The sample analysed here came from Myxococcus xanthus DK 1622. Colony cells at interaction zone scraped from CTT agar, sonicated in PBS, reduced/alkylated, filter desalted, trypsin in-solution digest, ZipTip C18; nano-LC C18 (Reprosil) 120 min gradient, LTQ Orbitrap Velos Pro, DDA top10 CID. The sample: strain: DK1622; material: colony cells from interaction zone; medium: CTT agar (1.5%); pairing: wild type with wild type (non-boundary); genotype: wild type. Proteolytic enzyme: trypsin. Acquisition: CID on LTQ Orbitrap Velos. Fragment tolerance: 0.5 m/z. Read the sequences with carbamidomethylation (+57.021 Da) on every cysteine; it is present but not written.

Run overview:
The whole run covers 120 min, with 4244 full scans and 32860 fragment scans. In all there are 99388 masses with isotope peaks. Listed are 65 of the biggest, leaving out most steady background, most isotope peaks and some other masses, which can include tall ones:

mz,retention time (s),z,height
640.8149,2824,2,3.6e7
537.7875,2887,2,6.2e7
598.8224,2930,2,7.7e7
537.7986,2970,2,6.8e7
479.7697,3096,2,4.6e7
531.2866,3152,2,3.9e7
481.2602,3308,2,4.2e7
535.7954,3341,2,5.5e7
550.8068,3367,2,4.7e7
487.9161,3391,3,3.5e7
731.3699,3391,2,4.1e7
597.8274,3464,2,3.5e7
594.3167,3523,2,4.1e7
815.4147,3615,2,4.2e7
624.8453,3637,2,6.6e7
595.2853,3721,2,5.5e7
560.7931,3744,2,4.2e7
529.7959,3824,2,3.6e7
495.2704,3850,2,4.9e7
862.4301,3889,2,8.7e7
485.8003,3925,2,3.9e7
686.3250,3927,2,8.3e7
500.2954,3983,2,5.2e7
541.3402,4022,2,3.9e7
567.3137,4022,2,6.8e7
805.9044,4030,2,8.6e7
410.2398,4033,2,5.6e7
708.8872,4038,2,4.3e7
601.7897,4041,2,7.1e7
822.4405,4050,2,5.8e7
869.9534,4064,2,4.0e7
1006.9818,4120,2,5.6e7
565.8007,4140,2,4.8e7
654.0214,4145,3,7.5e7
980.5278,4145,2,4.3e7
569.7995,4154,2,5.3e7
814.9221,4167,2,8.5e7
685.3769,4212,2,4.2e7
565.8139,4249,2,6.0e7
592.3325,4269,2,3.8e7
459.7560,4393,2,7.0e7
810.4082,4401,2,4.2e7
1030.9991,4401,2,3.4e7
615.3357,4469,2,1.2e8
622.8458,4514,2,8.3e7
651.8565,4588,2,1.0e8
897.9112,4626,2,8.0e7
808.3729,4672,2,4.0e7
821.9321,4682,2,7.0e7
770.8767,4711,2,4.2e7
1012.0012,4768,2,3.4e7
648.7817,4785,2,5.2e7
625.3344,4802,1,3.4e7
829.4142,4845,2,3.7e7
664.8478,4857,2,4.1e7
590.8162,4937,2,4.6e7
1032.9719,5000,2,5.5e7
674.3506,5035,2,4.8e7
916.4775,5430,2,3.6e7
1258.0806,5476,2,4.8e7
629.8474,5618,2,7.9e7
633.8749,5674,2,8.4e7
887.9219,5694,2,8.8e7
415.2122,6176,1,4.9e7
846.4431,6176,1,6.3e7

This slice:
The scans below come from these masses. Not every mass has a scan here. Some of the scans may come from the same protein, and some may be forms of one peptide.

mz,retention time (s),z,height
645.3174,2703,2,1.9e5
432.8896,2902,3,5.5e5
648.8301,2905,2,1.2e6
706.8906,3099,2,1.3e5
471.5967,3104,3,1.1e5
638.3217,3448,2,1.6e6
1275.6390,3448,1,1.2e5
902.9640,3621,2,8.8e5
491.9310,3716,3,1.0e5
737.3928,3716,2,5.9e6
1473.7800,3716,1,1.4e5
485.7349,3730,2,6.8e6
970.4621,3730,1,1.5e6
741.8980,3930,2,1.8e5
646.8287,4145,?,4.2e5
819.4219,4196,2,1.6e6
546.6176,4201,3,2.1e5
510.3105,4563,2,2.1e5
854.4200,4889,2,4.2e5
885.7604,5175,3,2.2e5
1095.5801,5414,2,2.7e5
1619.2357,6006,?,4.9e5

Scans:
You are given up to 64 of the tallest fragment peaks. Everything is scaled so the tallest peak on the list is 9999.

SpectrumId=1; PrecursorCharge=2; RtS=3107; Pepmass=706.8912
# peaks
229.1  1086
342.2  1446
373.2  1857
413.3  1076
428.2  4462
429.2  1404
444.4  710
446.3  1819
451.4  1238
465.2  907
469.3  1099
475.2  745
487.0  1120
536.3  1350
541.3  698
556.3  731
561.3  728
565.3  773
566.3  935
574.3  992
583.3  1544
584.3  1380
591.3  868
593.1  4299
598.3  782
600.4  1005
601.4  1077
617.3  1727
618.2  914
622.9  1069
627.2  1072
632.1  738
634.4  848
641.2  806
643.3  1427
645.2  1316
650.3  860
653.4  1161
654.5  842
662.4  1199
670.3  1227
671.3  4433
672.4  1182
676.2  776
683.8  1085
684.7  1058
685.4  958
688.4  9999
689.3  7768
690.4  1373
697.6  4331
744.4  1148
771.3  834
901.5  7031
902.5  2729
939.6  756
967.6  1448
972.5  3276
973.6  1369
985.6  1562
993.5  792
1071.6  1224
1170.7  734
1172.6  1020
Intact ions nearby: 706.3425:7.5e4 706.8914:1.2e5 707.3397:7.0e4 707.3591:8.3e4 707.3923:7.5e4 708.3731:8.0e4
Identified fragments: 446.3 y4; 561.3 y5; 901.5 y8; 451.4 y8++; 972.5 y9; 487.0 y9++; 1071.6 y10; 593.1 y11++; 229.1 b2; 342.2 b3; 967.6 b9; 591.3 b6-H2O; 413.3 a4; 939.6 a9; 697.6 precursor-H2O++; 902.5 y8 isotope; 973.6 y9 isotope
Peptide call: VEIVAPDKDGTLR
Estimated confidence: high, 99%
Close rivals: -

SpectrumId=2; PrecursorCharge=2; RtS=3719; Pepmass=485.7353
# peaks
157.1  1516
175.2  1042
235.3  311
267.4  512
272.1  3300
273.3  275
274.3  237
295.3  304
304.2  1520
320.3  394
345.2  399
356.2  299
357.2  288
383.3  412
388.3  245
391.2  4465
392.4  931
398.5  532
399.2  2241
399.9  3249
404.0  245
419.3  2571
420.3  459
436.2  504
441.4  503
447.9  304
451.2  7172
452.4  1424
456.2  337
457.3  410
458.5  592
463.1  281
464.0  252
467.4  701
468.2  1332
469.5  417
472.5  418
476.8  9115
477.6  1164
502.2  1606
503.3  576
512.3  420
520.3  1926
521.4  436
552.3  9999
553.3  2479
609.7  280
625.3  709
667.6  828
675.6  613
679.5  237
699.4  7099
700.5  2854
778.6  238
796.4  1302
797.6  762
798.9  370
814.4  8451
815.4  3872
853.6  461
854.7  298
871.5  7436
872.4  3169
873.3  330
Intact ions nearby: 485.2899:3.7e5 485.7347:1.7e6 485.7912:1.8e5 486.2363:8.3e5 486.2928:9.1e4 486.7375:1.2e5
Identified fragments: 175.2 y1; 304.2 y2; 451.2 y3; 552.3 y4; 699.4 y5; 814.4 y6; 871.5 y7; 157.1 b2; 272.1 b3; 419.3 b4; 520.3 b5; 796.4 b7; 502.2 b5-H2O; 476.8 precursor-H2O++; 420.3 b4 isotope; 452.4 y3 isotope; 503.3 b5-H2O isotope; 521.4 b5 isotope; 553.3 y4 isotope; 700.5 y5 isotope; 815.4 y6 isotope; 872.4 y7 isotope
Peptide call: VGDFTFER
Estimated confidence: high, 99%
Close rivals: -

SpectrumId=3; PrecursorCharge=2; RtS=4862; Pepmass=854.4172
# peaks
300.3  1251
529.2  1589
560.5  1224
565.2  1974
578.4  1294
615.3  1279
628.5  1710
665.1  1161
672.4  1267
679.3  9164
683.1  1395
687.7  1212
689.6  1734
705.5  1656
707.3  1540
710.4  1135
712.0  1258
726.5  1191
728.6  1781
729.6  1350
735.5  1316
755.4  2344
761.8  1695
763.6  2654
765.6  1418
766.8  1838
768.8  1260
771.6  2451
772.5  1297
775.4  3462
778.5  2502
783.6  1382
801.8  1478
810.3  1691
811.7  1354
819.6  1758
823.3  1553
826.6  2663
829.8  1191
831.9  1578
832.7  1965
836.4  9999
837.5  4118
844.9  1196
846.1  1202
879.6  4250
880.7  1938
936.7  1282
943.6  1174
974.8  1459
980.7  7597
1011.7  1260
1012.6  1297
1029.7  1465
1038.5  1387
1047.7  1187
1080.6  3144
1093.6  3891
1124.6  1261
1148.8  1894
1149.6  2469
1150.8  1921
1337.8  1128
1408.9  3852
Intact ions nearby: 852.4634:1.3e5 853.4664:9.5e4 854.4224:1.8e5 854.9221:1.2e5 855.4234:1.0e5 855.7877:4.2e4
Identified fragments: 565.2 y5; 679.3 y6; 778.5 y7; 879.6 y8; 980.7 y9; 1093.6 y10; 1337.8 y12; 1408.9 y13; 761.8 y14++; 300.3 b2; 615.3 b5; 728.6 b6; 1029.7 b9; 710.4 b6-H2O; 811.7 b7-H2O; 1011.7 b9-H2O; 880.7 y8 isotope
Peptide call: WLADELTTVNSTMAR
Estimated confidence: high, 99%
Close rivals: -

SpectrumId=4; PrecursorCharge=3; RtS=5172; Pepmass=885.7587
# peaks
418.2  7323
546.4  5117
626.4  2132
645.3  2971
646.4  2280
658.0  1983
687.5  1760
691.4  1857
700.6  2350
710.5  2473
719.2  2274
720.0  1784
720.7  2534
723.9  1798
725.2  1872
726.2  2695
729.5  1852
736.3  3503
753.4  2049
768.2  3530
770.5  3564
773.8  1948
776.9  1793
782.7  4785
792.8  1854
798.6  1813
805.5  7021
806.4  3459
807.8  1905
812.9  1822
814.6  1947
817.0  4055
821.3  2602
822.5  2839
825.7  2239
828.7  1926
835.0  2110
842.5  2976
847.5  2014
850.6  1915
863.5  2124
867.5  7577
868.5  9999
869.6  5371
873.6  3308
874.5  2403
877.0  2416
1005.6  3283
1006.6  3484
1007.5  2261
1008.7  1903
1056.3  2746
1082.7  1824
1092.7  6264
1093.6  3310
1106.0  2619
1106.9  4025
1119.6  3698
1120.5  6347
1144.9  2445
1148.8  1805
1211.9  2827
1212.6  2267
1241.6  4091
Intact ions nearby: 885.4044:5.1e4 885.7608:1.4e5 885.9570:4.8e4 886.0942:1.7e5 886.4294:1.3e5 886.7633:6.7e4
Identified fragments: 418.2 y4; 546.4 y5; 645.3 y6; 805.5 y7; 1005.6 y9; 1092.7 y10; 1106.9 b11; 726.2 b15++; 782.7 b16++; 1119.6 b22++; 806.4 y7 isotope; 1093.6 y10 isotope
Peptide call: AEGSLLHAIDVGDDGLSLSCVQGGER
Estimated confidence: fairly high, 90%
Close rivals: -

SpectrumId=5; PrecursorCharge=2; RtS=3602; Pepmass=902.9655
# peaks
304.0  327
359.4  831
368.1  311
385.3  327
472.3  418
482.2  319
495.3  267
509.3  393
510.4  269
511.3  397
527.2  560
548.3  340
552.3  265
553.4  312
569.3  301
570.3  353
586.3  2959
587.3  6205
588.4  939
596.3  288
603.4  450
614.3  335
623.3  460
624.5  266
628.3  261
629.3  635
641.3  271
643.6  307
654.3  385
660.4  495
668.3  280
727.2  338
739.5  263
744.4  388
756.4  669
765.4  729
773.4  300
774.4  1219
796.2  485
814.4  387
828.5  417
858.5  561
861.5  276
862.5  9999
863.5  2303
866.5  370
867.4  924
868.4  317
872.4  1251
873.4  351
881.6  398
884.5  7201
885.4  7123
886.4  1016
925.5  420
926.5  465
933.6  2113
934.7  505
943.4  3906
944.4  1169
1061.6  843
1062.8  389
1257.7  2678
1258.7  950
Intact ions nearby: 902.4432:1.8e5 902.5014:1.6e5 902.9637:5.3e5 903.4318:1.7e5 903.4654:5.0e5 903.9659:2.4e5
Identified fragments: 385.3 y3; 482.2 y4; 553.4 y5; 668.3 y6; 765.4 y7; 862.5 y8; 603.4 b6; 943.4 b9; 368.1 y3-NH3; 586.3 b6-NH3; 925.5 b9-H2O; 926.5 b9-NH3; 304.0 a3; 863.5 y8 isotope; 944.4 b9 isotope
Peptide call: M[Oxidation]SPSSPNIIPPDAPLPR
Estimated confidence: fairly high, 90%
Close rivals: -

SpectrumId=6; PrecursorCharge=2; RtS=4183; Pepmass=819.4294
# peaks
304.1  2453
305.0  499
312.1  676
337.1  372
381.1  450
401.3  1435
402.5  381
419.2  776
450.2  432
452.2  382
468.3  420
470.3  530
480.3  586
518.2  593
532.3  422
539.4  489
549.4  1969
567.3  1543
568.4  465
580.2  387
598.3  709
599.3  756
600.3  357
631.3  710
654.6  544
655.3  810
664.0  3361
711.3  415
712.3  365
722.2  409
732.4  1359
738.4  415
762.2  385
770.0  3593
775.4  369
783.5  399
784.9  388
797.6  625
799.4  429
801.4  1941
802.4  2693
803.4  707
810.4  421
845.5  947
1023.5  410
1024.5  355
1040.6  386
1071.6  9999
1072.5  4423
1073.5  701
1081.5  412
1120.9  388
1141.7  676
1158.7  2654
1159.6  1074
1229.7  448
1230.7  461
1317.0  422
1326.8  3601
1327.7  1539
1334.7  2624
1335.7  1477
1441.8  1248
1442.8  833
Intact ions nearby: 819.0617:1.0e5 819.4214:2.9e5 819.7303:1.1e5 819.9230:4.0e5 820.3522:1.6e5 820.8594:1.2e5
Identified fragments: 304.1 y2; 419.2 y3; 518.2 y4; 631.3 y5; 732.4 y6; 845.5 y7; 1071.6 y9; 1158.7 y10; 1229.7 y11; 1326.8 y12; 664.0 y12++; 1441.8 y13; 770.0 y14++; 312.1 b3; 480.3 b5; 567.3 b6; 1334.7 b13; 401.3 y3-H2O; 549.4 b6-H2O; 775.4 b8-H2O; 381.1 a4; 452.2 a5; 539.4 a6; 655.3 y12-H2O++ or y12-NH3++; 402.5 y3-H2O isotope; 568.4 b6 isotope; 1072.5 y9 isotope; 1159.6 y10 isotope; 1327.7 y12 isotope; 1335.7 b13 isotope; 1442.8 y13 isotope
Peptide call: VPDPASPELTIVDER
Estimated confidence: fairly high, 90%
Close rivals: -

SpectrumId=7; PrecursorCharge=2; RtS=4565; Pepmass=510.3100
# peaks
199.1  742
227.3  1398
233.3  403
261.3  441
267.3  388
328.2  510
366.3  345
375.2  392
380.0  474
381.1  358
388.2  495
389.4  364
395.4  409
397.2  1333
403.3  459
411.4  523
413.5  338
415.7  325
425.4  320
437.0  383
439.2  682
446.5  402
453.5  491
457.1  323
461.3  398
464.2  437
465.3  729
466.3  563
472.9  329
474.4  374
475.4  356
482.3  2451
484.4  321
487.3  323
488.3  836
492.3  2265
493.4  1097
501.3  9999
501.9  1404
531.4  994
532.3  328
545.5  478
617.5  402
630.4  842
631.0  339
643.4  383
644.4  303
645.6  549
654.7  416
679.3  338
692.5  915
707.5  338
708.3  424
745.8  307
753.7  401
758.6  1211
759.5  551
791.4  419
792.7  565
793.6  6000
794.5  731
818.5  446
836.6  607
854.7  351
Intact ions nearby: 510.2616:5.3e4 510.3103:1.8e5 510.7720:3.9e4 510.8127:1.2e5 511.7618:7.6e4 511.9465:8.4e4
Identified fragments: 692.5 y6; 793.6 y7; 397.2 y7++; 227.3 b2; 645.6 b6; 758.6 b7; 617.5 a6; 501.3 precursor-H2O++; 759.5 b7 isotope; 794.5 y7 isotope
Peptide call: LLTFVAIDK
Estimated confidence: high, 99%
Close rivals: -

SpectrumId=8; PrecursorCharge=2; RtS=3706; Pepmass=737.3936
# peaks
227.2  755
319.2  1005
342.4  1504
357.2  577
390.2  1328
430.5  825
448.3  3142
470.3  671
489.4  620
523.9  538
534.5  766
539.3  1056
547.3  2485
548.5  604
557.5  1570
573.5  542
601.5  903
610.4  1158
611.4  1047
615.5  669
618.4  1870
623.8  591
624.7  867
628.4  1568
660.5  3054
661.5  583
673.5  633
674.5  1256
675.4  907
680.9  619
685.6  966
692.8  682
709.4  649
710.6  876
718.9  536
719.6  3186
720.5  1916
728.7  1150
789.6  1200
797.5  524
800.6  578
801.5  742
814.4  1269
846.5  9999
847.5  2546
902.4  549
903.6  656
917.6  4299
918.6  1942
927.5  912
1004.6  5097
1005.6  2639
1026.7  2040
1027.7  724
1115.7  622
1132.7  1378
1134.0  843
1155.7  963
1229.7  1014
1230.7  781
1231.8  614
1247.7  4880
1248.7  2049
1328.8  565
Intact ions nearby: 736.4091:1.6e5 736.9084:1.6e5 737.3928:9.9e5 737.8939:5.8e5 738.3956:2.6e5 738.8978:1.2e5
Identified fragments: 319.2 y3; 448.3 y4; 547.3 y5; 660.5 y6; 789.6 y7; 846.5 y8; 917.6 y9; 1004.6 y10; 1132.7 y11; 1247.7 y12; 624.7 y12++; 680.9 y13++; 227.2 b2; 342.4 b3; 470.3 b4; 557.5 b5; 628.4 b6; 685.6 b7; 814.4 b8; 927.5 b9; 1026.7 b10; 1155.7 b11; 1115.7 y11-NH3; 1229.7 y12-H2O; 615.5 y12-H2O++; 539.3 b5-H2O; 610.4 b6-H2O; 797.5 b8-NH3; 728.7 precursor-H2O++; 548.5 y5 isotope; 661.5 y6 isotope; 847.5 y8 isotope; 918.6 y9 isotope; 1005.6 y10 isotope; 1027.7 b10 isotope; 1248.7 y12 isotope
Peptide call: LLDQSAGEIVETAK
Estimated confidence: high, 99%
Close rivals: -

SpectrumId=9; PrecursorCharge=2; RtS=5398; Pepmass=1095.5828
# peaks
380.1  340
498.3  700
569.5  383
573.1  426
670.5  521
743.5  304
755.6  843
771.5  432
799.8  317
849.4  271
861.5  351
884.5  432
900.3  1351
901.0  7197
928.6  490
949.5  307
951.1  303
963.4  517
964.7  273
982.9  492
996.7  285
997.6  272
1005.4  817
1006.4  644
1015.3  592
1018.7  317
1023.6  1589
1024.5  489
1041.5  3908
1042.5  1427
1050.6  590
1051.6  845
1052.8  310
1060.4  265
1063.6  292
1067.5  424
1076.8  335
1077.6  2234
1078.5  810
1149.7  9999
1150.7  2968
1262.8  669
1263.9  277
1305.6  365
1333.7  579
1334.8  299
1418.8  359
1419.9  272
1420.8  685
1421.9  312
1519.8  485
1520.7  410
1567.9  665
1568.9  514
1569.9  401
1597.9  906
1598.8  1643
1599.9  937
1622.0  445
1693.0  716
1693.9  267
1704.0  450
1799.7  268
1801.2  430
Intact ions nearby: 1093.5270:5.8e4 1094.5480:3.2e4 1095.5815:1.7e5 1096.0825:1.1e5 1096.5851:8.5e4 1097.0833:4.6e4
Identified fragments: 498.3 y4; 569.5 y5; 755.6 y6; 1149.7 y10; 1262.8 y11; 1333.7 y12; 1420.8 y13; 901.0 y17++; 951.1 y18++; 928.6 b10; 1041.5 b11; 1693.0 b17; 1023.6 b11-H2O; 1418.8 b15-NH3; 1042.5 b11 isotope; 1150.7 y10 isotope; 1263.9 y11 isotope; 1334.8 y12 isotope; 1419.9 b15-NH3 isotope; 1421.9 y13 isotope; 1693.9 b17 isotope
Peptide call: STTTPPGQSALPPEAWAPLLR
Estimated confidence: high, 99%
Close rivals: -

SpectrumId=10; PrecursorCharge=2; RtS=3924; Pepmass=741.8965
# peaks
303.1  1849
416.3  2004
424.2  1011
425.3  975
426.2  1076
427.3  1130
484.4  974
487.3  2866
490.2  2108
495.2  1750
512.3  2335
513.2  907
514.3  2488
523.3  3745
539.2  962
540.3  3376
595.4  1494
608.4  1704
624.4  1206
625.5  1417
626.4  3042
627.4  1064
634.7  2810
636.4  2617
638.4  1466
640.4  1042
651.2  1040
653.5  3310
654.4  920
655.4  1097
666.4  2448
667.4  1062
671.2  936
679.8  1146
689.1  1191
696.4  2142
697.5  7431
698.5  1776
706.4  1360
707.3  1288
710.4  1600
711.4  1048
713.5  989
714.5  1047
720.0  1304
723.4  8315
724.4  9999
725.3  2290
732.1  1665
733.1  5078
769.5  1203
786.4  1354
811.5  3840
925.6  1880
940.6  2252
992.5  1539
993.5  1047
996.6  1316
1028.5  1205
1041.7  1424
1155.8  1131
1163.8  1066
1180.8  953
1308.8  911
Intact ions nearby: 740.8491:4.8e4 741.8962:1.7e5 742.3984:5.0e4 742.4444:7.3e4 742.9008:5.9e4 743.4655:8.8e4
Identified fragments: 303.1 y2; 416.3 y3; 487.3 y4; 697.5 y6; 811.5 y7; 940.6 y8; 1041.7 y9; 1155.8 y10; 786.4 b7; 996.6 b9; 1180.8 b11; 1308.8 b12; 424.2 b4-H2O; 655.4 b6-NH3; 769.5 b7-NH3; 733.1 precursor-H2O++; 698.5 y6 isotope
Peptide call: VDLNTENPIALQR
Estimated confidence: fairly high, 95%
Close rivals: -

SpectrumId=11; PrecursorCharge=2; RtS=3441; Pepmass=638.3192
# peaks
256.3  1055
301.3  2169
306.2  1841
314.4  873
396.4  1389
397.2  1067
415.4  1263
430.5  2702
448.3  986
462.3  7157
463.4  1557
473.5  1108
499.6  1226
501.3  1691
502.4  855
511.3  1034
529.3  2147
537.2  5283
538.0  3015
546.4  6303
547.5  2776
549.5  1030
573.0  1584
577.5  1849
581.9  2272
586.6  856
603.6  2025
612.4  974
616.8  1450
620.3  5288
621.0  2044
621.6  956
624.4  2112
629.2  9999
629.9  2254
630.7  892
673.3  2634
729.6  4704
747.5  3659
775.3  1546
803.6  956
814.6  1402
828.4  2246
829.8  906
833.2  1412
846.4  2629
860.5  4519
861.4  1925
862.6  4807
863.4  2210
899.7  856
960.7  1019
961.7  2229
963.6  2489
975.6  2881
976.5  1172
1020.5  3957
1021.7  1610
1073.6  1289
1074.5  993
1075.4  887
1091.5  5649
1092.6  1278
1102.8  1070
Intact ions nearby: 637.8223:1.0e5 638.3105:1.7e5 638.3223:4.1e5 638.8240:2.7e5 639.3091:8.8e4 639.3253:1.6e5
Identified fragments: 301.3 y3; 430.5 y4; 501.3 y5; 729.6 y7; 899.7 y9; 448.3 b5; 775.3 b8; 846.4 b9; 975.6 b10; 612.4 y6-H2O; 828.4 b9-H2O or y8; 629.2 precursor-H2O++; 976.5 b10 isotope
Peptide call: GDFGAVVEAEPGK
Estimated confidence: high, 99%
Close rivals: -

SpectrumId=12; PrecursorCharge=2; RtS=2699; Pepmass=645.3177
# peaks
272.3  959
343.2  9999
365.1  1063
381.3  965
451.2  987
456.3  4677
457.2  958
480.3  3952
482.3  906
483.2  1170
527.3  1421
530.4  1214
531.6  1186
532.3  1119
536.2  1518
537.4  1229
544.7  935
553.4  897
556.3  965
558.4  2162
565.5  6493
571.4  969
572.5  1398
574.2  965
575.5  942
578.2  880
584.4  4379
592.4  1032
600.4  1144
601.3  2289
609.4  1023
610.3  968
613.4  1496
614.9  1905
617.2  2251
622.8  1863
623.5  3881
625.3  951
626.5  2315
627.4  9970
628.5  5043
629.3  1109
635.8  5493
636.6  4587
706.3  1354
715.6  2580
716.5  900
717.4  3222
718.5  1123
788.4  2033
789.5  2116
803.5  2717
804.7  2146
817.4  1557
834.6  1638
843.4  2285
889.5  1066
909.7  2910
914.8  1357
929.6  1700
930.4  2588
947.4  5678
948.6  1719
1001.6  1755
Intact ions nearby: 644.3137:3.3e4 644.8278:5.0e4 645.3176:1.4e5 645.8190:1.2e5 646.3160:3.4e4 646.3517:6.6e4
Identified fragments: 343.2 y3; 456.3 y4; 527.3 y5; 584.4 y6; 843.4 y8; 1001.6 y10; 706.3 b7; 947.4 b10; 817.4 b9-NH3; 930.4 b10-NH3; 635.8 precursor-H2O++; 457.2 y4 isotope; 948.6 b10 isotope
Peptide call: NSSSAQMGALPAR
Estimated confidence: high, 99%
Close rivals: -

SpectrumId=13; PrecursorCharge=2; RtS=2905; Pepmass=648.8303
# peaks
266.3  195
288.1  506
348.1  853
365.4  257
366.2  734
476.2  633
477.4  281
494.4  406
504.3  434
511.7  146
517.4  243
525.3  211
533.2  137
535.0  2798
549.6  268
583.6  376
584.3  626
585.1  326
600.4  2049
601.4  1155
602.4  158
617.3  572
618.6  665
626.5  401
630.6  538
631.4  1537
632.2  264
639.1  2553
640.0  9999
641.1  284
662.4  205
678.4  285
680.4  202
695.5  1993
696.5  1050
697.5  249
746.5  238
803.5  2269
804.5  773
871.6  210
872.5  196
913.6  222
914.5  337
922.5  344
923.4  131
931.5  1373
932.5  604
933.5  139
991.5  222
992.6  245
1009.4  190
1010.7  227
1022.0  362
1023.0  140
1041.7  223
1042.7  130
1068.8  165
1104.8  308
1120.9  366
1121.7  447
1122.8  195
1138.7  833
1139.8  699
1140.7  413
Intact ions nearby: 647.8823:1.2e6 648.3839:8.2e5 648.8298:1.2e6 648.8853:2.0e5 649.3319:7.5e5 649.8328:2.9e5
Identified fragments: 288.1 y2; 504.3 y4; 617.3 y5; 746.5 y6; 803.5 y7; 931.5 y8; 535.0 y9++; 584.3 y10++; 366.2 b3; 494.4 b4; 680.4 b6; 600.4 y5-NH3; 913.6 y8-H2O; 914.5 y8-NH3; 348.1 b3-H2O; 476.2 b4-H2O; 533.2 b5-H2O; 662.4 b6-H2O; 991.5 b9-H2O; 640.0 precursor-H2O++; 804.5 y7 isotope; 932.5 y8 isotope
Peptide call: EVHQGELSELR
Estimated confidence: high, 99%
Close rivals: -

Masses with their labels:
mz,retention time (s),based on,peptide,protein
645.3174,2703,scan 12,NSSSAQMGALPAR,Lipoprotein (Q1D7R8)
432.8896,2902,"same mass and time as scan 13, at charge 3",EVHQGELSELR,nhaA2
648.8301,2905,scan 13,EVHQGELSELR,nhaA2
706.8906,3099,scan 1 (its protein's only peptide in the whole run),VEIVAPDKDGTLR,DUF2378 family protein (Q1DEJ7) (rests on one peptide)
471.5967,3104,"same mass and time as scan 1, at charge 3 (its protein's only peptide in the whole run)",VEIVAPDKDGTLR,DUF2378 family protein (Q1DEJ7) (rests on one peptide)
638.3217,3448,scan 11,GDFGAVVEAEPGK,stkORF673
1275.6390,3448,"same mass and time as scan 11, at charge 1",GDFGAVVEAEPGK,stkORF673
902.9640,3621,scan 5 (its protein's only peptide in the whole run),M[Oxidation]SPSSPNIIPPDAPLPR,Membrane protein (Q1D978) (rests on one peptide)
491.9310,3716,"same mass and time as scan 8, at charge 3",LLDQSAGEIVETAK,rpsJ
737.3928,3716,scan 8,LLDQSAGEIVETAK,rpsJ
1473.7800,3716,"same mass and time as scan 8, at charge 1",LLDQSAGEIVETAK,rpsJ
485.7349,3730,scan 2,VGDFTFER,nhaA2
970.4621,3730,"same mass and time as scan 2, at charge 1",VGDFTFER,nhaA2
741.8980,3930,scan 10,VDLNTENPIALQR,stkORF673
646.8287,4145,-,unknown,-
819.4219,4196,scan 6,VPDPASPELTIVDER,Lipoprotein (Q1D7R8)
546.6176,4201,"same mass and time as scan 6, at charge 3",VPDPASPELTIVDER,Lipoprotein (Q1D7R8)
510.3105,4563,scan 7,LLTFVAIDK,Thioesterase domain protein (Q1D964)
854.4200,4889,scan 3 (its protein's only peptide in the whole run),WLADELTTVNSTMAR,Lipoprotein (Q1D038) (rests on one peptide)
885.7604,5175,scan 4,AEGSLLHAIDVGDDGLSLSCVQGGER,Lipoprotein (Q1D7R8)
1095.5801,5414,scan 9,STTTPPGQSALPPEAWAPLLR,nhaA2
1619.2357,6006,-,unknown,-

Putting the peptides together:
- Scans 2, 9 and 13: 3 peptides of Na(+)/H(+) antiporter NhaA 2 (nhaA2, Q1CZI3). These scans cover residues 2-22, 76-83 and 108-118 of its 470 residues.
- Scans 4, 6 and 12: 3 peptides of Lipoprotein (MXAN_3102, Q1D7R8). These scans cover residues 177-202, 311-323 and 363-377 of its 538 residues.
- Scans 10 and 11: 2 peptides of Uncharacterized protein stkORF673 (stkORF673, P96552). These scans cover residues 236-248 and 564-576 of its 673 residues.